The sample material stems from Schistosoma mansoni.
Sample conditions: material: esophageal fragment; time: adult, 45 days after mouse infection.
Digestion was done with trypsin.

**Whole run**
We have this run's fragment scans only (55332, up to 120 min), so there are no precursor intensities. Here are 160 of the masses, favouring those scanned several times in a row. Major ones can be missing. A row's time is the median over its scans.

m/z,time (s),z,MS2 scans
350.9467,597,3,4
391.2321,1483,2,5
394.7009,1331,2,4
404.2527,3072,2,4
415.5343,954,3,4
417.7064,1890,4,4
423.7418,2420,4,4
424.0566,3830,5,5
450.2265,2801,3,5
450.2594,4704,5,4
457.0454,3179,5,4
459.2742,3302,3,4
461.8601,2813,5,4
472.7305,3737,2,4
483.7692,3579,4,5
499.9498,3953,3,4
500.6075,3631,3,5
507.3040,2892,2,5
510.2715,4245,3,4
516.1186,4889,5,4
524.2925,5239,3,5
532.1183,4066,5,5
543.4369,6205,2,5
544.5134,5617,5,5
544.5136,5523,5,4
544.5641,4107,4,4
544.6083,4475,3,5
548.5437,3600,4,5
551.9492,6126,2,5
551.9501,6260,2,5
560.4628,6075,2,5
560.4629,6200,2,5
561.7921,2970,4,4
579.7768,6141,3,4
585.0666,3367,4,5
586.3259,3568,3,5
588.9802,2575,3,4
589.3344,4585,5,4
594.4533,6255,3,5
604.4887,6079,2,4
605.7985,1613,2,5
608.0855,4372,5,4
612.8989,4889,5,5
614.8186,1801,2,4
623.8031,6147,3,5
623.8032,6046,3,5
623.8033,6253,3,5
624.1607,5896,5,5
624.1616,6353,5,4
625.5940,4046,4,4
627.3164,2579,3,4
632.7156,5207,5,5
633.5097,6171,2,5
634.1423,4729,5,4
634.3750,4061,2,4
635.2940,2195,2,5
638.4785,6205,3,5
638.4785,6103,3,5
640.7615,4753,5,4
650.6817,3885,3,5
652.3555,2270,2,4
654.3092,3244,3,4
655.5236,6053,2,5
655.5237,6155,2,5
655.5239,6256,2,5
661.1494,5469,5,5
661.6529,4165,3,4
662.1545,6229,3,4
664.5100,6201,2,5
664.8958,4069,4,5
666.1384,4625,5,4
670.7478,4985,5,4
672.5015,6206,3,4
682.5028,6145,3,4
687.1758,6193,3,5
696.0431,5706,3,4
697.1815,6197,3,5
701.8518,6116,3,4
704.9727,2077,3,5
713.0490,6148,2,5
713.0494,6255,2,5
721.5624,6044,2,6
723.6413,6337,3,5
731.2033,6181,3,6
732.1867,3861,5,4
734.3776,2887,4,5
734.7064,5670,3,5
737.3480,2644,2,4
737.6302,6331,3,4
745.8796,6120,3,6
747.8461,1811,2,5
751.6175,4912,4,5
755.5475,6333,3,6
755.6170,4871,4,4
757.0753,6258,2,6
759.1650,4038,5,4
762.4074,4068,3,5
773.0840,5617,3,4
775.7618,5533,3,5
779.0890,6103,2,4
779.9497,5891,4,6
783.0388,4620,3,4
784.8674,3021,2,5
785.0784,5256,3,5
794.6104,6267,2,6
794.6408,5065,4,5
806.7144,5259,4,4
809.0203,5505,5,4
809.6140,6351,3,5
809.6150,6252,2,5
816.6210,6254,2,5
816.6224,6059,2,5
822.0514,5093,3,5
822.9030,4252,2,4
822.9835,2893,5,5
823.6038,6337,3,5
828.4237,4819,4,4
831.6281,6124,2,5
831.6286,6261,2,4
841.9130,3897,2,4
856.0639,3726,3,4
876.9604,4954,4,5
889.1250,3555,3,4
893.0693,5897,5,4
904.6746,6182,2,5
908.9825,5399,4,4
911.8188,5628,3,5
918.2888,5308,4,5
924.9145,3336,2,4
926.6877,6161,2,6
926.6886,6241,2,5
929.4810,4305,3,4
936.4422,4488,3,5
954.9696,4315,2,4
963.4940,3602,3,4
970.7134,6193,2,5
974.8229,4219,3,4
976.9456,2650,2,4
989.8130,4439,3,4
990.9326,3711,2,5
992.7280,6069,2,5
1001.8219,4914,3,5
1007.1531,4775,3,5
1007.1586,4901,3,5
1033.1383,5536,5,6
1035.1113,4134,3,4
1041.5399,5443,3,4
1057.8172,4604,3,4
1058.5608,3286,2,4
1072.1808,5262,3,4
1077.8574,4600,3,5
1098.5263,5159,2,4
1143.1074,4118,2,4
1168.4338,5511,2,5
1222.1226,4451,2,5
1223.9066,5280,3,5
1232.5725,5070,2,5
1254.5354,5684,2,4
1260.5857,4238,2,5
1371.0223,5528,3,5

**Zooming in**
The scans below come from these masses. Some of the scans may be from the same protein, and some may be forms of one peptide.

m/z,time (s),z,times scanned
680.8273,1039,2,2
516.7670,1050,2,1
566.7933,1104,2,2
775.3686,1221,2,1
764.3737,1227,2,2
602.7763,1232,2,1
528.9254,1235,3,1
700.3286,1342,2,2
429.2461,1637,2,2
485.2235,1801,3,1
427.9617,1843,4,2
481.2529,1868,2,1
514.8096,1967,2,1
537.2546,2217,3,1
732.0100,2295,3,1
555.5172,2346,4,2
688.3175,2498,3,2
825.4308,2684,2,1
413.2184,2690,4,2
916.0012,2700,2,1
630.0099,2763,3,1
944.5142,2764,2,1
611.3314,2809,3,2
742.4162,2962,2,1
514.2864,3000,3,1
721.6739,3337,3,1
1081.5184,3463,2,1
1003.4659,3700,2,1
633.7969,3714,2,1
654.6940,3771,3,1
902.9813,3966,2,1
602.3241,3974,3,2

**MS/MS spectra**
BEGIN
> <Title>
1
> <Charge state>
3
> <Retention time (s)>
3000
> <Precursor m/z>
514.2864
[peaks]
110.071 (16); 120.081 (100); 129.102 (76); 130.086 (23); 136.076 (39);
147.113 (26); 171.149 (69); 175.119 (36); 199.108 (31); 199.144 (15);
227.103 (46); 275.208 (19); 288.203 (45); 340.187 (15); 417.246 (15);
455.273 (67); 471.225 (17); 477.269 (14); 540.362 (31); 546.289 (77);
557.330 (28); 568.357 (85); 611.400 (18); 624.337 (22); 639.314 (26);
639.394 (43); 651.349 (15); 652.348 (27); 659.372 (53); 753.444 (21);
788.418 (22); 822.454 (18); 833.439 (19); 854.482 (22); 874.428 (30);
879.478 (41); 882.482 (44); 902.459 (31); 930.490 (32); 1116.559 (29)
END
Explained peaks: {"175.119": "y1 +R", "288.203": "y2 +I", "417.246": "y3 +E", "546.289": "y4 +E", "659.372": "y5 +I", "788.418": "y6 +E", "902.459": "y7 +N", "455.273": "b3 +(+57.02)-RLQ", "568.357": "b4 +L", "639.394": "b5 +A", "753.444": "b6 +N", "882.482": "b7 +E", "540.362": "a4", "611.400": "a5", "854.482": "a7"}
Possible peptides:
1) (+57.02)-RLQLANEIEEIR (70%)
Source protein: Paramyosin (P06198), if the peptide is right

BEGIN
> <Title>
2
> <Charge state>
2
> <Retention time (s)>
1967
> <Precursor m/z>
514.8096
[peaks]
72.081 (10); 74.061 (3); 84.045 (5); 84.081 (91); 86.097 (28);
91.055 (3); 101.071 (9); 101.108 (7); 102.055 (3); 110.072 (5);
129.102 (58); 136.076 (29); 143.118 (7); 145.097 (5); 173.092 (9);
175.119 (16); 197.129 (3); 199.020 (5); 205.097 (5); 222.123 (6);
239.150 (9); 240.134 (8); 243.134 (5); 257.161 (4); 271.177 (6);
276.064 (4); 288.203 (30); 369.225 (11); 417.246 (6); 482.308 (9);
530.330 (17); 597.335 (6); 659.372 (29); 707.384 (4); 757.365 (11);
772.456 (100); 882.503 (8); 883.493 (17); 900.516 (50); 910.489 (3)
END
Explained peaks: {"175.119": "y1 +R", "288.203": "y2 +I", "417.246": "y3 +E", "530.330": "y4 +I", "659.372": "y5 +E", "772.456": "y6 +L", "900.516": "y7 +Q", "257.161": "b2 +KQ", "271.177": "y2-NH3", "882.503": "y7-H2O", "883.493": "y7-NH3", "239.150": "b2-H2O", "240.134": "b2-NH3", "101.108": "a1", "243.134": "int LE", "84.045": "imm E-H2O", "84.081": "imm K-NH3", "86.097": "imm L/I", "101.071": "imm Q", "102.055": "imm E"}
Possible peptides:
1) KQLEIEIR (99%)
Source protein: Paramyosin (P06198)
Likely co-fragmented peptide: TAVC(+57.02)DIPPR, 2+, precursor 514.76. Ions: b2 173.092, y3 369.225, y4 482.308, y5 597.335, y6 757.365

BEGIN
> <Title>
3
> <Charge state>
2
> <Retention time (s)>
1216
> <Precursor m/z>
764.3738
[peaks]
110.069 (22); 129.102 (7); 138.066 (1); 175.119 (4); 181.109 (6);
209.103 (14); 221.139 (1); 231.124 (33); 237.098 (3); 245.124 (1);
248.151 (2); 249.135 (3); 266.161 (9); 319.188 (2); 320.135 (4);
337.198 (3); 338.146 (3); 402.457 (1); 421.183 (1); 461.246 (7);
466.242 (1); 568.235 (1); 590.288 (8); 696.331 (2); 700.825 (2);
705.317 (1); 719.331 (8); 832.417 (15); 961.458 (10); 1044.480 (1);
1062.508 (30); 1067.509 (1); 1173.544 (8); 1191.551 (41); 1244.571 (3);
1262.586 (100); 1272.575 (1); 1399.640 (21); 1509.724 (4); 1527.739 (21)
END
Explained peaks: {"175.119": "y1 +R", "461.246": "y4 +AQS", "590.288": "y5 +E", "719.331": "y6 +E", "832.417": "y7 +L", "961.458": "y8 +E", "1062.508": "y9 +T", "1191.551": "y10 +E", "1262.586": "y11 +A", "1399.640": "y12 +H", "266.161": "b2 +KH", "337.198": "b3 +A", "466.242": "b4 +E", "696.331": "b6 +TE", "1067.509": "b9 +LEE", "245.124": "y2-NH3", "1173.544": "y10-H2O", "1244.571": "y11-H2O", "248.151": "b2-H2O", "249.135": "b2-NH3", "319.188": "b3-H2O", "1527.739": "precursor", "181.109": "int HA-CO", "209.103": "int HA", "320.135": "int HAE-H2O", "338.146": "int HAE", "110.069": "imm H"}
Possible peptides:
1) KHAETELEEAQSR (99%)
Source protein: Paramyosin (P06198)

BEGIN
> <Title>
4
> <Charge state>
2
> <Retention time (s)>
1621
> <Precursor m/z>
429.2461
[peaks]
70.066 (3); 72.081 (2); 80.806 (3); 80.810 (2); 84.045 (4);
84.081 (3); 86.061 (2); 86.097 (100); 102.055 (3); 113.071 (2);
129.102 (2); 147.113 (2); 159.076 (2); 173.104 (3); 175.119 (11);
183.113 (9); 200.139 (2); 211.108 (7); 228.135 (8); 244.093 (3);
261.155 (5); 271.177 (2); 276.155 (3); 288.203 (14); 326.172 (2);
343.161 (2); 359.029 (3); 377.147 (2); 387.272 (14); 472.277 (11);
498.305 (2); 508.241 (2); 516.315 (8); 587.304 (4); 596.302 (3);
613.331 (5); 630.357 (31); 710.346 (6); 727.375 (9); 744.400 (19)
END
Explained peaks: {"175.119": "y1 +R", "288.203": "y2 +L", "387.272": "y3 +V", "516.315": "y4 +E", "630.357": "y5 +N", "744.400": "y6 +N", "228.135": "b2 +LN", "271.177": "y2-NH3", "498.305": "y4-H2O", "613.331": "y5-NH3", "727.375": "y6-NH3", "211.108": "b2-NH3", "200.139": "a2", "244.093": "int NE", "343.161": "int NEV", "72.081": "imm V", "84.045": "imm E-H2O", "86.097": "imm L/I", "102.055": "imm E"}
Possible peptides:
1) LNNEVLR (99%)
Source protein: Paramyosin (P06198)

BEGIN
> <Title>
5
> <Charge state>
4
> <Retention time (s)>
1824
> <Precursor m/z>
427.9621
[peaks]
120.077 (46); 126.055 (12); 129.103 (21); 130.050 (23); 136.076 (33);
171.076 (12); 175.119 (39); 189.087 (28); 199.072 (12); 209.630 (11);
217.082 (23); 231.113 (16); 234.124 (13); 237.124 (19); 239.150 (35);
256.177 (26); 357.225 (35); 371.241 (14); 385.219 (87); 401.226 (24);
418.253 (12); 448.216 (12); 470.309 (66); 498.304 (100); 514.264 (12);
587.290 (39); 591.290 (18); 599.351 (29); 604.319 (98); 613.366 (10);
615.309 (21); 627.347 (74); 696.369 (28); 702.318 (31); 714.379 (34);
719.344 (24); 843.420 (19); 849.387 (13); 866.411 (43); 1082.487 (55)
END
Explained peaks: {"175.119": "y1 +R", "418.253": "y3 +SR", "209.630": "y3^2", "604.319": "y5 +GE", "719.344": "y6 +D", "866.411": "y7 +F", "1082.487": "y9 +SE", "256.177": "b2 +VR", "385.219": "b3 +E", "498.304": "b4 +L", "627.347": "b5 +E", "714.379": "b6 +S", "843.420": "b7 +E", "401.226": "y3-NH3", "587.290": "y5-NH3", "702.318": "y6-NH3", "849.387": "y7-NH3", "239.150": "b2-NH3", "120.077": "b2-NH3^2", "696.369": "b6-H2O", "357.225": "a3", "470.309": "a4", "599.351": "a5", "189.087": "int ES-CO", "199.072": "int ES-H2O", "217.082": "int ES"}
Possible peptides:
1) VRELESEFDGESRR (99%)
Source protein: Paramyosin (P06198)

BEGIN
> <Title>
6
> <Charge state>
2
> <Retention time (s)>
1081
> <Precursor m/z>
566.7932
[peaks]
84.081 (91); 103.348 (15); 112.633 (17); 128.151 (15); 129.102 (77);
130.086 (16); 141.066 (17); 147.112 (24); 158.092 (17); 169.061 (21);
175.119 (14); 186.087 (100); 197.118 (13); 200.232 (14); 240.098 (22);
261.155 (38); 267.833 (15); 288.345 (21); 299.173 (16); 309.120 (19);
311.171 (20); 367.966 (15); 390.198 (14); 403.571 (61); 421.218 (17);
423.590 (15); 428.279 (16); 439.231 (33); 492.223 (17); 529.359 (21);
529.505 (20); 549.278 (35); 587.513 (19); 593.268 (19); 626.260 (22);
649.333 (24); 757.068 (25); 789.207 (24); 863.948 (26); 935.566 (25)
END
Explained peaks: {"147.112": "y1 +K", "261.155": "y2 +N", "390.198": "y3 +E", "649.333": "y5 +MK", "186.087": "b2 +AN", "129.102": "y1-H2O", "130.086": "y1-NH3", "169.061": "b2-NH3", "240.098": "b3-NH3", "158.092": "a2", "299.173": "int ANL", "84.081": "imm K-NH3"}
Possible peptides:
1) ANANLMKENK (99%)
Source protein: Paramyosin (P06198)

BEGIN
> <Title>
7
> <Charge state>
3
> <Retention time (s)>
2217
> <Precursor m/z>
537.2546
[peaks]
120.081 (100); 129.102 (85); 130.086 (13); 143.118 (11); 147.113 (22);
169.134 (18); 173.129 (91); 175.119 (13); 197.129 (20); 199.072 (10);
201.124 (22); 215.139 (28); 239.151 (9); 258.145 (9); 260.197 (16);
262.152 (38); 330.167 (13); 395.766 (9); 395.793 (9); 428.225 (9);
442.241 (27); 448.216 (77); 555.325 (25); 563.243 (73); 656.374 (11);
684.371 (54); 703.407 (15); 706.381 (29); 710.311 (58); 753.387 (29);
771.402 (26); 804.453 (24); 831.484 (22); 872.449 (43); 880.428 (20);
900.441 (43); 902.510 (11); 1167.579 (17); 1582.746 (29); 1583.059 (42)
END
Explained peaks: {"175.119": "y1 +R", "262.152": "y2 +S", "448.216": "y4 +GE", "563.243": "y5 +D", "710.311": "y6 +F", "442.241": "b3 +(+57.02)-VRE", "555.325": "b4 +L", "684.371": "b5 +E", "771.402": "b6 +S", "900.441": "b7 +E", "753.387": "b6-H2O", "129.102": "a1", "656.374": "a5", "872.449": "a7", "330.167": "int LES", "120.081": "imm F"}
Possible peptides:
1) (+57.02)-VRELESEFDGESR (55%)
2) VRE(+57.02)LESEFDGESR (15%)
Source protein: Paramyosin (P06198), if the peptide is right

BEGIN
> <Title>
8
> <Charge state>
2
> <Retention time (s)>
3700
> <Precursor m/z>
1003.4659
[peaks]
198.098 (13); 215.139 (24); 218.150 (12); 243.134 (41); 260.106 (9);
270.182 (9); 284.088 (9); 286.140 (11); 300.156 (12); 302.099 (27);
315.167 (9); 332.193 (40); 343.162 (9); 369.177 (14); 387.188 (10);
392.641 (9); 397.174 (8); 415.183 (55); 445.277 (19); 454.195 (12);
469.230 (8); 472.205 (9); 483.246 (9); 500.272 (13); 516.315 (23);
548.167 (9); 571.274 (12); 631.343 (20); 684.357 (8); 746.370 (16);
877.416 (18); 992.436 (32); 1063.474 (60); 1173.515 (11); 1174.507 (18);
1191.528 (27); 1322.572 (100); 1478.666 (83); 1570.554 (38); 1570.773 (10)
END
Explained peaks: {"218.150": "y2 +AK", "332.193": "y3 +N", "445.277": "y4 +I", "516.315": "y5 +A", "631.343": "y6 +D", "746.370": "y7 +D", "877.416": "y8 +M", "992.436": "y9 +D", "1063.474": "y10 +A", "1191.528": "y11 +Q", "1322.572": "y12 +M", "1478.666": "y14 +GV", "243.134": "b2 +LE", "300.156": "b3 +G", "415.183": "b4 +D", "684.357": "b7 +IGV", "315.167": "y3-NH3", "1173.515": "y11-H2O", "1174.507": "y11-NH3", "397.174": "b4-H2O", "215.139": "a2", "387.188": "a4", "260.106": "int MQ", "270.182": "int IGV", "284.088": "int EGD-H2O", "286.140": "int GDI", "302.099": "int EGD", "343.162": "int GDIG"}
Possible peptides:
1) LEGDIGVMQADMDDAINAK (99%)
Source protein: Paramyosin (P06198)

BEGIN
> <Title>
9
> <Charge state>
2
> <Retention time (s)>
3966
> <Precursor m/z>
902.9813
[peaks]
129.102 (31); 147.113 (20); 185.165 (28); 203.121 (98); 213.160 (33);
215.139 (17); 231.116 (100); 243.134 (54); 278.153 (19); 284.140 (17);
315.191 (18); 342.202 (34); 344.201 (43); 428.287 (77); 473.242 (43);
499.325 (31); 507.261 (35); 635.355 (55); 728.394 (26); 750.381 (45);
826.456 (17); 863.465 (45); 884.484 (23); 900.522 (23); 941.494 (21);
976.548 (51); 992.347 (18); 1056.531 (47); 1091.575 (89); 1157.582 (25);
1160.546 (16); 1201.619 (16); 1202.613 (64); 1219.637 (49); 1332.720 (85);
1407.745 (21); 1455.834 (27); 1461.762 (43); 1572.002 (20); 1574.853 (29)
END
Explained peaks: {"147.113": "y1 +K", "278.153": "y2 +M", "507.261": "y4 +TQ", "635.355": "y5 +K", "750.381": "y6 +D", "863.465": "y7 +L", "976.548": "y8 +L", "1091.575": "y9 +D", "1219.637": "y10 +Q", "1332.720": "y11 +L", "1461.762": "y12 +E", "1574.853": "y13 +L", "231.116": "b2 +MV", "344.201": "b3 +L", "473.242": "b4 +E", "129.102": "y1-H2O", "1201.619": "y10-H2O", "1202.613": "y10-NH3", "203.121": "a2", "215.139": "int LE-CO", "243.134": "int LE"}
Possible peptides:
1) MVLELQDLLDKTQMK (99%)
Source protein: Paramyosin (P06198)
Likely co-fragmented peptide: IVEFLQEDGEVSAMTGDGVNDAPALK, 3+, precursor 902.43. Ions: b2 213.160, b3 342.202, y4 428.287, y5 499.325, y7 728.394, y9 884.484, y11 1056.531, y12 1157.582, b10 1160.546

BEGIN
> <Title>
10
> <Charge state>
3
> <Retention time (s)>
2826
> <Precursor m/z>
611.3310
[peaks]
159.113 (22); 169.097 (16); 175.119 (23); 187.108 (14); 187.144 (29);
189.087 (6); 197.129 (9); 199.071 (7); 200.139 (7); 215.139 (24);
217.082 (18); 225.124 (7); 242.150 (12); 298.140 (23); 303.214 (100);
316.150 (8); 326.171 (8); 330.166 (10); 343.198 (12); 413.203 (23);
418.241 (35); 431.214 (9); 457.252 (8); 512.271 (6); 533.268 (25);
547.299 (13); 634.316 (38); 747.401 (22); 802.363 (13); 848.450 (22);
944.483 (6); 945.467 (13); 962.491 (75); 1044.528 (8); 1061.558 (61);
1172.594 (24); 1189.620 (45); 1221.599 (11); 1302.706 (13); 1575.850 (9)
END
Explained peaks: {"175.119": "y1 +R", "303.214": "y2 +K", "418.241": "y3 +D", "533.268": "y4 +N(+0.98)", "634.316": "y5 +T", "747.401": "y6 +L", "848.450": "y7 +T", "962.491": "y8 +N", "1061.558": "y9 +V", "1189.620": "y10 +Q", "1302.706": "y11 +I", "187.108": "b2 +VS", "316.150": "b3 +E", "944.483": "y8-H2O", "945.467": "y8-NH3", "1044.528": "y9-NH3", "1172.594": "y10-NH3", "169.097": "b2-H2O", "298.140": "b3-H2O", "512.271": "b5-H2O", "159.113": "a2", "187.144": "int LT-CO", "189.087": "int SE-CO", "197.129": "int LT-H2O", "199.071": "int SE-H2O", "215.139": "int LT", "217.082": "int SE", "242.150": "int IQ", "330.166": "int SEL", "343.198": "int TIQ", "431.214": "int SELT"}
Possible peptides:
1) VSELTIQVNTLTN(+0.98)DKR (99%)
Source protein: Paramyosin (P06198)

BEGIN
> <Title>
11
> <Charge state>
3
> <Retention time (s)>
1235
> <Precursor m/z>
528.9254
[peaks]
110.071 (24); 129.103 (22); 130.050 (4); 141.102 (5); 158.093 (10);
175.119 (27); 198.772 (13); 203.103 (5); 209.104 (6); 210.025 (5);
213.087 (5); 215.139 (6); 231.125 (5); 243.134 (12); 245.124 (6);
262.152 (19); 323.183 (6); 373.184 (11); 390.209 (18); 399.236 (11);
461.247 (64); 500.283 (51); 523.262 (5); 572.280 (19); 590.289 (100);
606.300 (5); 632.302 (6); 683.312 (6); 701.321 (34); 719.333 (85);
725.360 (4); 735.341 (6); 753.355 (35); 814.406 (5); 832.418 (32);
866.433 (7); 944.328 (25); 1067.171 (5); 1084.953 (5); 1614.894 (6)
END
Explained peaks: {"175.119": "y1 +R", "262.152": "y2 +S", "390.209": "y3 +Q", "461.247": "y4 +A", "231.125": "y4^2", "590.289": "y5 +E", "719.333": "y6 +E", "832.418": "y7 +L", "323.183": "b2 +(+57.02)-KH", "523.262": "b4 +AE", "753.355": "b6 +TE", "866.433": "b7 +L", "158.093": "y1-NH3", "245.124": "y2-NH3", "373.184": "y3-NH3", "572.280": "y5-H2O", "701.321": "y6-H2O", "814.406": "y7-H2O", "606.300": "b5-H2O", "735.341": "b6-H2O", "725.360": "a6", "209.104": "int HA", "215.139": "int EL-CO", "243.134": "int EL", "110.071": "imm H"}
Possible peptides:
1) (+57.02)-KHAETELEEAQSR (40%)
2) KH(+57.02)AETELEEAQSR (30%)
Source protein: Paramyosin (P06198), if the peptide is right

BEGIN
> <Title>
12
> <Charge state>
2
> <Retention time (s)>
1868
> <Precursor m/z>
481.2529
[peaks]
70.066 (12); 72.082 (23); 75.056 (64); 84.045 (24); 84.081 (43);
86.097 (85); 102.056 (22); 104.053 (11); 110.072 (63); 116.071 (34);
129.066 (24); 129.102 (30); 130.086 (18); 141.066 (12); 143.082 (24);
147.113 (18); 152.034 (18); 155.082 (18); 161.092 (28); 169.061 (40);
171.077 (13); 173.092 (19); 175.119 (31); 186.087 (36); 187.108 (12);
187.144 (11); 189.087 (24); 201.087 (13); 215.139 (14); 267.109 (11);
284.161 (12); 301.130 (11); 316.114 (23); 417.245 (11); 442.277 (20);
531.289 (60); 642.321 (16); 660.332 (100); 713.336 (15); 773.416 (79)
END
Explained peaks: {"175.119": "y1 +R", "417.245": "y3 +LE", "531.289": "y4 +N", "660.332": "y5 +E", "773.416": "y6 +L", "189.087": "b2 +ST", "642.321": "y5-H2O", "171.077": "b2-H2O", "284.161": "b3-H2O", "161.092": "a2", "187.144": "int TL-CO", "215.139": "int TL", "84.045": "imm E-H2O", "86.097": "imm L/I", "102.056": "imm E"}
Possible peptides:
1) STLENLER (99%)
Source protein: Paramyosin (P06198)

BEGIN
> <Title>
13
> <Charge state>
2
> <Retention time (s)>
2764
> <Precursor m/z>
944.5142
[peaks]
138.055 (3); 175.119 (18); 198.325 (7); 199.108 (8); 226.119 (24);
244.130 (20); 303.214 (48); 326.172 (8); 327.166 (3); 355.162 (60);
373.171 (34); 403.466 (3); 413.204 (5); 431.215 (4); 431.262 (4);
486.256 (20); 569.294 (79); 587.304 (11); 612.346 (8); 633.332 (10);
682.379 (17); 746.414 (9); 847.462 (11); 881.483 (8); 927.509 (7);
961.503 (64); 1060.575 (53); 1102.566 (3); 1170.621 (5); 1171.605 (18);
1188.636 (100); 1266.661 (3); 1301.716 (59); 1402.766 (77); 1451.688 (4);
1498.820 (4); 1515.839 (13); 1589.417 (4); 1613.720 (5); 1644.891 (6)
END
Explained peaks: {"175.119": "y1 +R", "303.214": "y2 +K", "633.332": "y5 +TND", "746.414": "y6 +L", "847.462": "y7 +T", "961.503": "y8 +N", "1060.575": "y9 +V", "1188.636": "y10 +Q", "1301.716": "y11 +I", "1402.766": "y12 +T", "1515.839": "y13 +L", "1644.891": "y14 +E", "244.130": "b2 +(+57.02)-VS", "373.171": "b3 +E", "486.256": "b4 +L", "587.304": "b5 +T", "927.509": "b8 +IQV", "1170.621": "y10-H2O", "1171.605": "y10-NH3", "1498.820": "y13-NH3", "226.119": "b2-H2O", "355.162": "b3-H2O", "569.294": "b5-H2O", "682.379": "b6-H2O", "431.215": "int SELT"}
Possible peptides:
1) (+57.02)-VSELTIQVNTLTNDKR (70%)
Source protein: Paramyosin (P06198), if the peptide is right

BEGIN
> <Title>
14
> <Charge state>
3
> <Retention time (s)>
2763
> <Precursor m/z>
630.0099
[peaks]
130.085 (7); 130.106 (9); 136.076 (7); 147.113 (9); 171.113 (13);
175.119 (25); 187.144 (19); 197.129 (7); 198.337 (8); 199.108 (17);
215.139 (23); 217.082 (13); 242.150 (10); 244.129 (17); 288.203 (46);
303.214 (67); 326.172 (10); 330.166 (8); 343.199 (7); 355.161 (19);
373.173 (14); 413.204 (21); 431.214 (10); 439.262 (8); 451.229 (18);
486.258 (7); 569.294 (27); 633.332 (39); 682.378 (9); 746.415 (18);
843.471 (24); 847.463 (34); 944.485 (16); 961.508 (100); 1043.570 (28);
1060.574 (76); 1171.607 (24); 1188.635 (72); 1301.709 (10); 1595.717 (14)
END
Explained peaks: {"175.119": "y1 +R", "303.214": "y2 +K", "633.332": "y5 +TND", "746.415": "y6 +L", "847.463": "y7 +T", "961.508": "y8 +N", "1060.574": "y9 +V", "1188.635": "y10 +Q", "1301.709": "y11 +I", "244.129": "b2 +(+57.02)-VS", "373.173": "b3 +E", "486.258": "b4 +L", "944.485": "y8-NH3", "1171.607": "y10-NH3", "355.161": "b3-H2O", "569.294": "b5-H2O", "682.378": "b6-H2O", "187.144": "int LT-CO", "197.129": "int LT-H2O", "215.139": "int LT", "217.082": "int SE", "242.150": "int IQ", "330.166": "int SEL", "343.199": "int TIQ", "431.214": "int SELT"}
Possible peptides:
1) (+57.02)-VSELTIQVNTLTNDKR (70%)
Source protein: Paramyosin (P06198), if the peptide is right

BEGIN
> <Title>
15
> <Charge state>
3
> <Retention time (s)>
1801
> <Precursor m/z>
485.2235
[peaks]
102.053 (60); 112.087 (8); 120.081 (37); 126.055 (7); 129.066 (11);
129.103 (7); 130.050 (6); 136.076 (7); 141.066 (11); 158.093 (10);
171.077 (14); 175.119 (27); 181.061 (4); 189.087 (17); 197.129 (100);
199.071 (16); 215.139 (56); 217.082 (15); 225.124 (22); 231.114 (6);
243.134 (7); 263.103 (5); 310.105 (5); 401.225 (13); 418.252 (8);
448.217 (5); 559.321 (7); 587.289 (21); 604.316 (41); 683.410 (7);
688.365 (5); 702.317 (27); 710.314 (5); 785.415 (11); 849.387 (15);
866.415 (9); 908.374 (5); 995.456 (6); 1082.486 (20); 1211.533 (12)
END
Compared with scan 5, this peptide measures about 255.17 Da lighter. Recurring here: that scan's y1, y3, y5, y7 and y9. Moved by the same mass: that scan's b4 to 243.134 (b2 here).
Explained peaks: {"175.119": "y1 +R", "418.252": "y3 +SR", "604.316": "y5 +GE", "866.415": "y7 +FD", "995.456": "y8 +E", "1082.486": "y9 +S", "1211.533": "y10 +E", "243.134": "b2 +EL", "158.093": "y1-NH3", "401.225": "y3-NH3", "587.289": "y5-NH3", "702.317": "y6-NH3", "849.387": "y7-NH3", "225.124": "b2-H2O", "102.053": "a1", "215.139": "a2", "189.087": "int ES-CO", "199.071": "int ES-H2O", "217.082": "int ES", "263.103": "int FD", "112.087": "imm R-NH3", "120.081": "imm F"}
Possible peptides:
1) ELESEFDGESRR (99%)
Source protein: Paramyosin (P06198)

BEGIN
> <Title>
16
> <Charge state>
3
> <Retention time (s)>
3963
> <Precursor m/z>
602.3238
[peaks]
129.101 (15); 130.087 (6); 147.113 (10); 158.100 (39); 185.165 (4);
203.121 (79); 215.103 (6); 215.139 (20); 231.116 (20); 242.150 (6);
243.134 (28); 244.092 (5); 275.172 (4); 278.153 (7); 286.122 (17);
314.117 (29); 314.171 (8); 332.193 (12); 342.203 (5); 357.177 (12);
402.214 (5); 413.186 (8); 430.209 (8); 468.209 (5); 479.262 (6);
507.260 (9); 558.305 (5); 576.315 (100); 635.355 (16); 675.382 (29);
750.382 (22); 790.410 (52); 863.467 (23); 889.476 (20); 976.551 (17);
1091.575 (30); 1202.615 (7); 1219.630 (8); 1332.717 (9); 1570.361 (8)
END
Same neutral mass as scan 9, at another charge and at about the same time. The peaks in common include scan 9's y4, y5, y6, y7, y8, y9, y10 and y11.
Explained peaks: {"147.113": "y1 +K", "278.153": "y2 +M", "507.260": "y4 +TQ", "635.355": "y5 +K", "750.382": "y6 +D", "863.467": "y7 +L", "976.551": "y8 +L", "1091.575": "y9 +D", "1219.630": "y10 +Q", "1332.717": "y11 +L", "231.116": "b2 +MV", "129.101": "y1-H2O", "130.087": "y1-NH3", "1202.615": "y10-NH3", "203.121": "a2", "342.203": "int VLE", "357.177": "int LQD"}
Possible peptides:
1) MVLELQDLLDKTQMK (99%)
Source protein: Paramyosin (P06198)

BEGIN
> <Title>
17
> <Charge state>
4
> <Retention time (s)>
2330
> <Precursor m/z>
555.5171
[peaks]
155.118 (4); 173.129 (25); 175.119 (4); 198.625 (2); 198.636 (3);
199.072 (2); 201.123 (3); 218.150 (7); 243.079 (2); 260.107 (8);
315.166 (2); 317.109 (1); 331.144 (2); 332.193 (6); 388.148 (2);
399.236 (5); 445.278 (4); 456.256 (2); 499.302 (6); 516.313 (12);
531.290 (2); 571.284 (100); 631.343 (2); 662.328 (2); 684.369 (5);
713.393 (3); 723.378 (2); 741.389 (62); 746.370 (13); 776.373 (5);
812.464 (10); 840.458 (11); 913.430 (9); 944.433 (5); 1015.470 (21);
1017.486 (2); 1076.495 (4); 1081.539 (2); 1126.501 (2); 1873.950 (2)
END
Explained peaks: no assignments
Possible peptides: no peptide assigned

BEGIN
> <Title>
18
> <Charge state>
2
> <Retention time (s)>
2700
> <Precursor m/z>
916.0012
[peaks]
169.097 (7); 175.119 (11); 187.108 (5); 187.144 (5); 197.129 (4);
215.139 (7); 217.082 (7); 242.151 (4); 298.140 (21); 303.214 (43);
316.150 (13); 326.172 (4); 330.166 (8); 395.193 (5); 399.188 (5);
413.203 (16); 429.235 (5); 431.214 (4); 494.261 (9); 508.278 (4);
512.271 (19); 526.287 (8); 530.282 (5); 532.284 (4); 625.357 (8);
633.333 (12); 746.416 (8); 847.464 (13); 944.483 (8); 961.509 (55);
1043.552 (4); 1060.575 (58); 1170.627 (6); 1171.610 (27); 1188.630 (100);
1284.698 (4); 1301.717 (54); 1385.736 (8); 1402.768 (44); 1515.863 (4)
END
Against scan 10, the neutral mass is about 0.98 Da lighter. Recurring here: that scan's b2, b3, y1 and y2. Shifted by that mass: that scan's y4 to 532.284, y5 to 633.333, y6 to 746.416, y7 to 847.464, y8 to 961.509.
Explained peaks: {"175.119": "y1 +R", "303.214": "y2 +K", "532.284": "y4 +ND", "633.333": "y5 +T", "746.416": "y6 +L", "847.464": "y7 +T", "961.509": "y8 +N", "1060.575": "y9 +V", "1188.630": "y10 +Q", "1301.717": "y11 +I", "1402.768": "y12 +T", "1515.863": "y13 +L", "187.108": "b2 +VS", "316.150": "b3 +E", "429.235": "b4 +L", "530.282": "b5 +T", "944.483": "y8-NH3", "1043.552": "y9-NH3", "1170.627": "y10-H2O", "1171.610": "y10-NH3", "1284.698": "y11-NH3", "1385.736": "y12-NH3", "169.097": "b2-H2O", "298.140": "b3-H2O", "512.271": "b5-H2O", "625.357": "b6-H2O", "187.144": "int LT-CO", "197.129": "int LT-H2O", "215.139": "int LT", "217.082": "int SE", "242.151": "int IQ", "330.166": "int SEL", "431.214": "int SELT"}
Possible peptides:
1) VSELTIQVNTLTNDKR (99%)
Source protein: Paramyosin (P06198)

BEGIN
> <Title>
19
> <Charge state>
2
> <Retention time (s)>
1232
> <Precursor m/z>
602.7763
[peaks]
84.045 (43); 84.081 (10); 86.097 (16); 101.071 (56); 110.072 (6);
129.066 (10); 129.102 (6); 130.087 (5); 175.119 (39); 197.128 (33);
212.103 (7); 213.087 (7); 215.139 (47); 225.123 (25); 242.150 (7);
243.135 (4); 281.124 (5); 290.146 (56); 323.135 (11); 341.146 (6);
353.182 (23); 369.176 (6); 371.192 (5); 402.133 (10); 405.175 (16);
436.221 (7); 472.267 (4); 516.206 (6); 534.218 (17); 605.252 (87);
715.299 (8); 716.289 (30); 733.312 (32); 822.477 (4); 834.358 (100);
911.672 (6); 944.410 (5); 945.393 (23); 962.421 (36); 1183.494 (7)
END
Explained peaks: {"175.119": "y1 +R", "290.146": "y2 +D", "405.175": "y3 +D", "534.218": "y4 +E", "605.252": "y5 +A", "733.312": "y6 +Q", "834.358": "y7 +T", "962.421": "y8 +Q", "243.135": "b2 +EL", "371.192": "b3 +Q", "516.206": "y4-H2O", "715.299": "y6-H2O", "716.289": "y6-NH3", "944.410": "y8-H2O", "945.393": "y8-NH3", "225.123": "b2-H2O", "353.182": "b3-H2O", "215.139": "a2", "242.150": "int LQ", "84.045": "imm E-H2O", "86.097": "imm L/I", "101.071": "imm Q"}
Possible peptides:
1) ELQTQAEDDR (99%)
Source protein: Paramyosin (P06198)

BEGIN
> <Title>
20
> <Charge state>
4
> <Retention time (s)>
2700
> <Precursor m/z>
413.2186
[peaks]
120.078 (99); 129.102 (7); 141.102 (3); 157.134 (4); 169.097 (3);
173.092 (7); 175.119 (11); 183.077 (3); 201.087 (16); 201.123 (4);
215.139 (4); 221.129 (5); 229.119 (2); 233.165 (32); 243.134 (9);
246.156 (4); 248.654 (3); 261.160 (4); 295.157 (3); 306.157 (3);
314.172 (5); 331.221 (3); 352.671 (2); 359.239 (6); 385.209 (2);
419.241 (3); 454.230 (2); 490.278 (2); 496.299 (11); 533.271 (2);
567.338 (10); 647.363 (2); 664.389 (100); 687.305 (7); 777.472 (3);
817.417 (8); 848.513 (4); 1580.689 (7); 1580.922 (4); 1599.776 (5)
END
Explained peaks: {"175.119": "y1 +R", "331.221": "y2 +R", "295.157": "y4^2 +EE", "352.671": "y5^2 +D", "817.417": "y6 +L", "533.271": "y8^2 +TF", "687.305": "y5-NH3"}
Possible peptides:
1) VKDLETFLDEERR (99%)
Source protein: Paramyosin (P06198)

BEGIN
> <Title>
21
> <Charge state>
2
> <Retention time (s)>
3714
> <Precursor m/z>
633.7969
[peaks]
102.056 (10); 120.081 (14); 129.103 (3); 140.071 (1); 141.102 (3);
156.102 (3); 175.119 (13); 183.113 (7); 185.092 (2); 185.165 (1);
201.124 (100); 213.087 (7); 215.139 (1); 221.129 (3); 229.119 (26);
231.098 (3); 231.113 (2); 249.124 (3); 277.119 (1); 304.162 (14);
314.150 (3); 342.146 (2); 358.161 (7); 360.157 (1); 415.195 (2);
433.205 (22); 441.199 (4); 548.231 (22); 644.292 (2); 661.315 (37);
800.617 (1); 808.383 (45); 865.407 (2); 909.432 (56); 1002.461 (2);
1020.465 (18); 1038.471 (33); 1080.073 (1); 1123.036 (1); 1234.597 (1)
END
Explained peaks: {"175.119": "y1 +R", "304.162": "y2 +E", "433.205": "y3 +E", "548.231": "y4 +D", "661.315": "y5 +L", "808.383": "y6 +F", "909.432": "y7 +T", "1038.471": "y8 +E", "229.119": "b2 +DL", "358.161": "b3 +E", "415.195": "y3-H2O", "644.292": "y5-NH3", "1020.465": "y8-H2O", "441.199": "b4-H2O", "201.124": "a2", "213.087": "int ET-H2O", "221.129": "int TF-CO", "231.098": "int ET", "231.113": "int TF-H2O", "249.124": "int TF", "102.056": "imm E", "120.081": "imm F"}
Possible peptides:
1) DLETFLDEER (99%)
Source protein: Paramyosin (P06198)

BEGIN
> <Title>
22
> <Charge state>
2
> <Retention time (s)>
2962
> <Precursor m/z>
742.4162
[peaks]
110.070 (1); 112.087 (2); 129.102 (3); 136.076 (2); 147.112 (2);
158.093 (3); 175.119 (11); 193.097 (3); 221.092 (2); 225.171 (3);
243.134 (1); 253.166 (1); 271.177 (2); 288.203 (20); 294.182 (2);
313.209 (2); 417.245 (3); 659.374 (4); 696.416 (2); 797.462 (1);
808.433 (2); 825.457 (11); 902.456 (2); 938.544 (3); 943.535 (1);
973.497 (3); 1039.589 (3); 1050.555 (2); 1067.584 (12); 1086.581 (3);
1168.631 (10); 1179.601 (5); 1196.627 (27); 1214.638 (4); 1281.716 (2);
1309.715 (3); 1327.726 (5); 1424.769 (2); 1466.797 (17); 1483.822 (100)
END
Explained peaks: {"175.119": "y1 +R", "288.203": "y2 +I", "417.245": "y3 +E", "659.374": "y5 +IE", "902.456": "y7 +NE", "973.497": "y8 +A", "1086.581": "y9 +L", "1214.638": "y10 +Q", "1327.726": "y11 +L", "696.416": "b6", "825.457": "b7 +E", "938.544": "b8 +I", "1067.584": "b9 +E", "1196.627": "b10 +E", "1309.715": "b11 +I", "158.093": "y1-NH3", "271.177": "y2-NH3", "253.166": "b2-NH3", "808.433": "b7-NH3", "1050.555": "b9-NH3", "1179.601": "b10-NH3", "797.462": "a7", "1039.589": "a9", "1168.631": "a10", "1281.716": "a11", "1483.822": "precursor", "243.134": "int EI", "112.087": "imm R-NH3"}
Possible peptides:
1) RLQLANEIEEIR (99%)
Source protein: Paramyosin (P06198)

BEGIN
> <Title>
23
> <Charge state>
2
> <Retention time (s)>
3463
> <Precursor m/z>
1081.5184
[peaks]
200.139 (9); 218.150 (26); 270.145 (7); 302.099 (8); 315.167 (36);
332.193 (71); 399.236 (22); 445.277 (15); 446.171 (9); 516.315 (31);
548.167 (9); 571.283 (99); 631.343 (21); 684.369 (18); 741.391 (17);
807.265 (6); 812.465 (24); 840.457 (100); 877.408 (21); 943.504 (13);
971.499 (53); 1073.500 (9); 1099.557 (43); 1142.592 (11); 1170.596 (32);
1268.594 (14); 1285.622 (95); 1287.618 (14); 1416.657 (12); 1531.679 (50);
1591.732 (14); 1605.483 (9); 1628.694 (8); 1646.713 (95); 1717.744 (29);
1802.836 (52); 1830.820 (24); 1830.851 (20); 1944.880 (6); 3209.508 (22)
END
Against scan 8, the neutral mass is about 156.10 Da heavier. Shared peaks include scan 8's y2, y3, y4, y5, y6 and y8. Moved by the same mass: that scan's b2 to 399.236 (b3 here), b4 to 571.283 (b5 here), b7 to 840.457 (b8 here).
Explained peaks: {"218.150": "y2 +AK", "332.193": "y3 +N", "445.277": "y4 +I", "516.315": "y5 +A", "631.343": "y6 +D", "877.408": "y8 +MD", "399.236": "b3 +RLE", "571.283": "b5 +GD", "684.369": "b6 +I", "741.391": "b7 +G", "840.457": "b8 +V", "971.499": "b9 +M", "1099.557": "b10 +Q", "1170.596": "b11 +A", "1285.622": "b12 +D", "1416.657": "b13 +M", "1531.679": "b14 +D", "1646.713": "b15 +D", "1717.744": "b16 +A", "1830.851": "b17 +I", "1944.880": "b18 +N", "200.139": "y2-H2O", "315.167": "y3-NH3", "1268.594": "b12-NH3", "1628.694": "b15-H2O", "812.465": "a8", "943.504": "a9", "1142.592": "a11", "1802.836": "a17", "302.099": "int EGD", "446.171": "int MQAD"}
Possible peptides:
1) RLEGDIGVMQADMDDAINAK (99%)
Source protein: Paramyosin (P06198)

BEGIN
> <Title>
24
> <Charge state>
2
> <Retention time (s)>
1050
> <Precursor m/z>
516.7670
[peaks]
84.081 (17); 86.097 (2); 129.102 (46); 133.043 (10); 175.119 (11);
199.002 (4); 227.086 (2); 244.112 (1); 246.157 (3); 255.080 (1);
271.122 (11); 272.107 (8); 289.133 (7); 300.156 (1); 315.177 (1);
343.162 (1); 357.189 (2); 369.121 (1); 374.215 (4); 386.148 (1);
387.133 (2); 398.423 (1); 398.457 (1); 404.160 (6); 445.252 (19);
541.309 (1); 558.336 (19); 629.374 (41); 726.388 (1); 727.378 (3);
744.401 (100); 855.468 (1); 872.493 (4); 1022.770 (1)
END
Explained peaks: {"175.119": "y1 +R", "246.157": "y2 +A", "374.215": "y3 +Q", "445.252": "y4 +A", "558.336": "y5 +L", "629.374": "y6 +A", "744.401": "y7 +D", "872.493": "y8 +K", "289.133": "b2 +C(+57.02)K", "404.160": "b3 +D", "357.189": "y3-NH3", "541.309": "y5-NH3", "726.388": "y7-H2O", "727.378": "y7-NH3", "855.468": "y8-NH3", "271.122": "b2-H2O", "272.107": "b2-NH3", "386.148": "b3-H2O", "387.133": "b3-NH3", "133.043": "a1", "300.156": "int DAL", "84.081": "imm K-NH3", "86.097": "imm L/I"}
Possible peptides:
1) C(+57.02)KDALAQAR (99%)
Source protein: Paramyosin (P06198)

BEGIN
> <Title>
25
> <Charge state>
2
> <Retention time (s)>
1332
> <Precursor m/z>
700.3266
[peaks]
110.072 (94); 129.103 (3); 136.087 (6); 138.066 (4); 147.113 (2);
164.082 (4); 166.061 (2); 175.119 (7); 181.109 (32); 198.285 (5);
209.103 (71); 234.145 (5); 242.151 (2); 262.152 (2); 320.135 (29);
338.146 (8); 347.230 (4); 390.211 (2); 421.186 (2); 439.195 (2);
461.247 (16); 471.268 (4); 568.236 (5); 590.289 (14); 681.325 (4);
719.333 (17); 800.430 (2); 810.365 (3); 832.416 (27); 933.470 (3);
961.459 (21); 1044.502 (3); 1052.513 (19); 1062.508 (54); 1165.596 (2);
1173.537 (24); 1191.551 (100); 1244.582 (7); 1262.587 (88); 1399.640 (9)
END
Against scan 3, this peptide measures about 128.09 Da lighter. Shared peaks include that scan's y4, y5, y6, y7, y8, y9, y10 and y11. Moved by the same mass: scan 3's b3 to 209.103 (b2 here), b4 to 338.146 (b3 here), b6 to 568.236 (b5 here).
Explained peaks: {"175.119": "y1 +R", "262.152": "y2 +S", "390.211": "y3 +Q", "461.247": "y4 +A", "590.289": "y5 +E", "719.333": "y6 +E", "832.416": "y7 +L", "961.459": "y8 +E", "1062.508": "y9 +T", "1191.551": "y10 +E", "1262.587": "y11 +A", "209.103": "b2 +HA", "338.146": "b3 +E", "439.195": "b4 +T", "568.236": "b5 +E", "681.325": "b6 +L", "810.365": "b7 +E", "1044.502": "y9-H2O", "1173.537": "y10-H2O", "1244.582": "y11-H2O", "320.135": "b3-H2O", "421.186": "b4-H2O", "181.109": "a2", "1399.640": "precursor", "110.072": "imm H"}
Possible peptides:
1) HAETELEEAQSR (99%)
Source protein: Paramyosin (P06198)
Likely co-fragmented peptide: KRADELSHDLSK, 2+, precursor 699.87. Ions: y1 147.113, y2 234.145, y3 347.230, b4 471.268, b7 800.430, b9 1052.513, b10 1165.596

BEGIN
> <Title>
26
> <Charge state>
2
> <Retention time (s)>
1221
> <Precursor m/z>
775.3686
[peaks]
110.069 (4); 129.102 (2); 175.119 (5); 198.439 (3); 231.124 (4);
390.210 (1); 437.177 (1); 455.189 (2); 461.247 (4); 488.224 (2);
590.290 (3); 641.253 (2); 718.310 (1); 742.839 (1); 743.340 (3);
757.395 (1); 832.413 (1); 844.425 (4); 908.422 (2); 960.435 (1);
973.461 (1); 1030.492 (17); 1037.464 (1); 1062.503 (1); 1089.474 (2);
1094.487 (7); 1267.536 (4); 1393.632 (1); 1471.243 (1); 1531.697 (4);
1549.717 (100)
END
Compared with scan 3, the neutral mass is about 21.99 Da heavier. Shared peaks include that scan's y1, y4, y5, y7 and y9. Shifted by that mass: scan 3's b4 to 488.224, b6 to 718.310, b9 to 1089.474.
Explained peaks: {"175.119": "y1 +R", "390.210": "y3 +QS", "461.247": "y4 +A", "590.290": "y5 +E", "832.413": "y7 +LE", "1062.503": "y9 +TE", "488.224": "b4", "718.310": "b6 +TE", "960.435": "b8 +LE", "1089.474": "b9 +E", "1267.536": "y11-NH3", "1549.717": "precursor", "110.069": "imm H"}
Possible peptides:
1) KHAETELEEAQSR with a sodium ion in place of a proton (+21.982 Da) (unlocalised) (90%)
Source protein: Paramyosin (P06198)

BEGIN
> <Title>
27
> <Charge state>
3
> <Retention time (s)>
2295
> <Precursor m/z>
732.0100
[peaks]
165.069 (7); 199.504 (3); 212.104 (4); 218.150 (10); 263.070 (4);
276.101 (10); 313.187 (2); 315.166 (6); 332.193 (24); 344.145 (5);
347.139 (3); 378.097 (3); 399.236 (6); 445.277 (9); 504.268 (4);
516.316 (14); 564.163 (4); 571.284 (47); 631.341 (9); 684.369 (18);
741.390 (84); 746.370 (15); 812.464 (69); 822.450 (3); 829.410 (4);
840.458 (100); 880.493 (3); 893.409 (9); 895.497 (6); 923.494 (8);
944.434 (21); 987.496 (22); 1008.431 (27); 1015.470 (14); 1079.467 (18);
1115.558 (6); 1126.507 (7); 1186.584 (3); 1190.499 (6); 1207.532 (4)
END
Against scan 23, this peptide measures about 31.99 Da heavier. Shared peaks include that scan's b6, b7, b8, y2, y3, y4, y5 and y6.
Explained peaks: {"218.150": "y2 +AK", "332.193": "y3 +N", "445.277": "y4 +I", "516.316": "y5 +A", "631.341": "y6 +D", "746.370": "y7 +D", "893.409": "y8 +M(+15.99)", "1008.431": "y9 +D", "1079.467": "y10 +A", "1207.532": "y11 +Q", "399.236": "b3 +RLE", "571.284": "b5 +GD", "684.369": "b6 +I", "741.390": "b7 +G", "840.458": "b8 +V", "987.496": "b9 +M(+15.99)", "1115.558": "b10 +Q", "1186.584": "b11 +A", "315.166": "y3-NH3", "829.410": "y8-CH4SO", "944.434": "y9-CH4SO", "1015.470": "y10-CH4SO", "1190.499": "y11-NH3", "822.450": "b8-H2O", "923.494": "b9-CH4SO", "812.464": "a8", "263.070": "int DM(+15.99)", "276.101": "int M(+15.99)Q", "347.139": "int M(+15.99)QA", "378.097": "int DM(+15.99)D"}
Possible peptides:
1) RLEGDIGVM(+15.99)QADM(+15.99)DDAINAK (99%)
Source protein: Paramyosin (P06198)

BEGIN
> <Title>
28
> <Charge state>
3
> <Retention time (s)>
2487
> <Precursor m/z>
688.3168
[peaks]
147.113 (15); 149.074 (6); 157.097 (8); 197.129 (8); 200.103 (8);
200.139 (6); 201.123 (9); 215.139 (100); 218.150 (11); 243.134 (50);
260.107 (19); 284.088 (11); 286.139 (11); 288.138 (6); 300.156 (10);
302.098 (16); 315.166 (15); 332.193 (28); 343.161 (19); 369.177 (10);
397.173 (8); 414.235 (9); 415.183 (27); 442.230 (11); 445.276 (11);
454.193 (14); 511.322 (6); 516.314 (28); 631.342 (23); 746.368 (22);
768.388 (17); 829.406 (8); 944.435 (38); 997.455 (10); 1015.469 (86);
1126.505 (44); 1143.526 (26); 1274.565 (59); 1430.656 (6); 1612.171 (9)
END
Explained peaks: no assignments
Possible peptides: none found

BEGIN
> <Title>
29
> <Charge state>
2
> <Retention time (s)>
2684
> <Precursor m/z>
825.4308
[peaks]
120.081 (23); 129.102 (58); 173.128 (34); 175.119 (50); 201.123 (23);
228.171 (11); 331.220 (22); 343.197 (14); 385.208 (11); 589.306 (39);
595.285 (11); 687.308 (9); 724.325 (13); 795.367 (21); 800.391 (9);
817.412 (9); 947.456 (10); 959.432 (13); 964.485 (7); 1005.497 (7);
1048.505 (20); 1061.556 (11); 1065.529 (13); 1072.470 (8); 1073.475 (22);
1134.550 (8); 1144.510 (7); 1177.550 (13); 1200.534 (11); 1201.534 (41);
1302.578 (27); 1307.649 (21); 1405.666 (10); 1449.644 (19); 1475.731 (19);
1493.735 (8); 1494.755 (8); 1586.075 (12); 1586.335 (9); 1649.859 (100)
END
The same neutral mass as scan 20, at another charge and at about the same time. Recurring here: that scan's y1, y2 and y6.
Explained peaks: {"175.119": "y1 +R", "331.220": "y2 +R", "589.306": "y4 +EE", "817.412": "y6 +LD", "964.485": "y7 +F", "1065.529": "y8 +T", "1307.649": "y10 +LE", "228.171": "b2 +VK", "343.197": "b3 +D", "1061.556": "b9", "1475.731": "b12 +EER", "687.308": "y5-NH3", "800.391": "y6-NH3", "947.456": "y7-NH3", "1048.505": "y8-NH3", "1177.550": "y9-NH3", "1405.666": "y11-NH3", "1649.859": "precursor", "120.081": "imm F"}
Possible peptides:
1) VKDLETFLDEERR (98%)
Source protein: Paramyosin (P06198)
Likely co-fragmented peptide: TVFTGANYAEEYQR, 2+, precursor 824.89. Ions: b2 201.123, y4 595.285, y5 724.325, y6 795.367, y8 1072.470, y10 1200.534

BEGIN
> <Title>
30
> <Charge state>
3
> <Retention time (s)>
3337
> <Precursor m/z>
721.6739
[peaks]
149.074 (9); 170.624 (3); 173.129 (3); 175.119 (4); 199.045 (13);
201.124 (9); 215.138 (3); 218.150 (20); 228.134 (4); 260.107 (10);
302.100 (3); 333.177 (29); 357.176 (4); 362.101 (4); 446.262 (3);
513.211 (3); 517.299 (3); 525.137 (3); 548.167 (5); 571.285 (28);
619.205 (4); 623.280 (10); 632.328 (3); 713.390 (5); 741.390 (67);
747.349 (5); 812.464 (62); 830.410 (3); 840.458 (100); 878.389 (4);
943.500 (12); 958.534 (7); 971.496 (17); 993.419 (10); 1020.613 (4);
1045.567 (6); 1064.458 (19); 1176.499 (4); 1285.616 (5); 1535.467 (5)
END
Against scan 23, this peptide measures about 0.98 Da heavier. The peaks in common include scan 23's b5, b7, b8, b9, b12 and y2. Shifted by that mass: scan 23's y3 to 333.177, y4 to 446.262, y5 to 517.299, y6 to 632.328, y8 to 878.389.
Explained peaks: {"218.150": "y2 +AK", "333.177": "y3 +N(+0.98)", "446.262": "y4 +I", "517.299": "y5 +A", "632.328": "y6 +D", "747.349": "y7 +D", "878.389": "y8 +M", "993.419": "y9 +D", "1064.458": "y10 +A", "571.285": "b5", "741.390": "b7 +IG", "840.458": "b8 +V", "971.496": "b9 +M", "1285.616": "b12 +QAD", "201.124": "y2-NH3", "713.390": "a7", "812.464": "a8", "943.500": "a9", "260.107": "int MQ", "302.100": "int EGD", "362.101": "int DMD"}
Possible peptides:
1) RLEGDIGVMQADMDDAIN(+0.98)AK (99%)
Source protein: Paramyosin (P06198)

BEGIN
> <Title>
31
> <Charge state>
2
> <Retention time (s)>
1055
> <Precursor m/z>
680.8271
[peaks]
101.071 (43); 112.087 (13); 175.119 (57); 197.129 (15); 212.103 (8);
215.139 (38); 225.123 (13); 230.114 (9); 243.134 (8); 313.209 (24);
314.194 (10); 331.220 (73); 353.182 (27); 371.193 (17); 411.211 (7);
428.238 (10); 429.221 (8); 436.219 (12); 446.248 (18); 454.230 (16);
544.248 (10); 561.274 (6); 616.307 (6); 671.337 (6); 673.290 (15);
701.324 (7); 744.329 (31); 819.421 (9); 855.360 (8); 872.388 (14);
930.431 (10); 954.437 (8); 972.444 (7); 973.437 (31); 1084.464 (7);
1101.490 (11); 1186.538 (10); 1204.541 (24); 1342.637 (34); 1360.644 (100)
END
Compared with scan 19, the neutral mass is about 156.10 Da heavier. The peaks in common include that scan's b2, b3 and y1. Shifted by that mass: that scan's y2 to 446.248 (y3 here), y3 to 561.274 (y4 here).
Explained peaks: {"175.119": "y1 +R", "331.220": "y2 +R", "446.248": "y3 +D", "561.274": "y4 +D", "616.307": "y10^2", "243.134": "b2 +EL", "371.193": "b3 +Q", "671.337": "b6 +TQA", "1186.538": "b10", "313.209": "y2-H2O", "314.194": "y2-NH3", "428.238": "y3-H2O", "429.221": "y3-NH3", "544.248": "y4-NH3", "673.290": "y5-NH3", "744.329": "y6-NH3", "872.388": "y7-NH3", "972.444": "y8-H2O", "973.437": "y8-NH3", "1101.490": "y9-NH3", "225.123": "b2-H2O", "353.182": "b3-H2O", "454.230": "b4-H2O", "215.139": "a2", "1360.644": "precursor", "212.103": "int QT-H2O", "230.114": "int QT", "101.071": "imm Q", "112.087": "imm R-NH3"}
Possible peptides:
1) ELQTQAEDDRR (99%)
Source protein: Paramyosin (P06198)

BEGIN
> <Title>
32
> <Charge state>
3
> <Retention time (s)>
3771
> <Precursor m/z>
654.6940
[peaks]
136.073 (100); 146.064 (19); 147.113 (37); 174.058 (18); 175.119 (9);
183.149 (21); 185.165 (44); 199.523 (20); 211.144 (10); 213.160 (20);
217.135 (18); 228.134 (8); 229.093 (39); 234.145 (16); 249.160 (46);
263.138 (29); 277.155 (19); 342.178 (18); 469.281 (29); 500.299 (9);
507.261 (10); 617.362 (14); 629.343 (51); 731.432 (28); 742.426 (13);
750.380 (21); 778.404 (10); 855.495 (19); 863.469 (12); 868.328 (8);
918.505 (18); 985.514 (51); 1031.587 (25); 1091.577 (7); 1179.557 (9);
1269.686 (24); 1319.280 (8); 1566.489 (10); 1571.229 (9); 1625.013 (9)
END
Explained peaks: {"147.113": "y1 +K", "507.261": "y4 +TQM", "750.380": "y6 +DK", "863.469": "y7 +L", "1091.577": "y9 +DL", "500.299": "b4", "629.343": "b5 +E", "742.426": "b6 +L", "985.514": "b8 +QD"}
Possible peptides:
1) RMVLELQDLLDKTQMK isolated at M+1 (99%)
Source protein: Paramyosin (P06198)

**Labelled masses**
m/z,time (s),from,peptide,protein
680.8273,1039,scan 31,ELQTQAEDDRR,Paramyosin (P06198)
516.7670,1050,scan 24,C(+57.02)KDALAQAR,Paramyosin (P06198)
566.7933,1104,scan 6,ANANLMKENK,Paramyosin (P06198)
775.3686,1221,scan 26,KHAETELEEAQSR with a sodium ion in place of a proton (+21.982 Da) (unlocalised),Paramyosin (P06198)
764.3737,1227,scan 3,KHAETELEEAQSR,Paramyosin (P06198)
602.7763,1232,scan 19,ELQTQAEDDR,Paramyosin (P06198)
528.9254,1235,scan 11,(+57.02)-KHAETELEEAQSR (only a guess),"Paramyosin (P06198), if the peptide is right"
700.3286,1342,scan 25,HAETELEEAQSR,Paramyosin (P06198)
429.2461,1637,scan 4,LNNEVLR,Paramyosin (P06198)
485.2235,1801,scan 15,ELESEFDGESRR,Paramyosin (P06198)
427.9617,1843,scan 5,VRELESEFDGESRR,Paramyosin (P06198)
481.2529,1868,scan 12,STLENLER,Paramyosin (P06198)
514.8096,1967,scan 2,KQLEIEIR,Paramyosin (P06198)
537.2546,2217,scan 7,(+57.02)-VRELESEFDGESR (uncertain),"Paramyosin (P06198), if the peptide is right"
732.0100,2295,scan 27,RLEGDIGVM(+15.99)QADM(+15.99)DDAINAK,Paramyosin (P06198)
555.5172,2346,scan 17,unknown,-
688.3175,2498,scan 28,unknown,-
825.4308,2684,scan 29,VKDLETFLDEERR,Paramyosin (P06198)
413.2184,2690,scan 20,VKDLETFLDEERR,Paramyosin (P06198)
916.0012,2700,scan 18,VSELTIQVNTLTNDKR,Paramyosin (P06198)
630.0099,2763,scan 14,(+57.02)-VSELTIQVNTLTNDKR (uncertain),"Paramyosin (P06198), if the peptide is right"
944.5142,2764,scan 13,(+57.02)-VSELTIQVNTLTNDKR (uncertain),"Paramyosin (P06198), if the peptide is right"
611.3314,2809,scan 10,VSELTIQVNTLTN(+0.98)DKR,Paramyosin (P06198)
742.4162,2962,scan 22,RLQLANEIEEIR,Paramyosin (P06198)
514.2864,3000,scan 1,(+57.02)-RLQLANEIEEIR (uncertain),"Paramyosin (P06198), if the peptide is right"
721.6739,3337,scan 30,RLEGDIGVMQADMDDAIN(+0.98)AK,Paramyosin (P06198)
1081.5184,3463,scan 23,RLEGDIGVMQADMDDAINAK,Paramyosin (P06198)
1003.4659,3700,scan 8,LEGDIGVMQADMDDAINAK,Paramyosin (P06198)
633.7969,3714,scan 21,DLETFLDEER,Paramyosin (P06198)
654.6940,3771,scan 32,RMVLELQDLLDKTQMK isolated at M+1,Paramyosin (P06198)
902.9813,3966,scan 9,MVLELQDLLDKTQMK,Paramyosin (P06198)
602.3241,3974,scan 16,MVLELQDLLDKTQMK,Paramyosin (P06198)

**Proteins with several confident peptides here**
- Scans 2, 3, 4, 5, 6, 8, 9, 10, 12, 15, 16, 18, 19, 20, 21, 22, 23, 24, 25, 26, 27, 29, 30, 31 and 32: 19 peptides of Paramyosin (P06198). These scans cover residues 552-561, 567-579, 595-614, 617-665, 675-681, 701-708, 736-758 and 766-791 of its 866 residues. Scans 1, 7, 11, 13 and 14 may belong here too.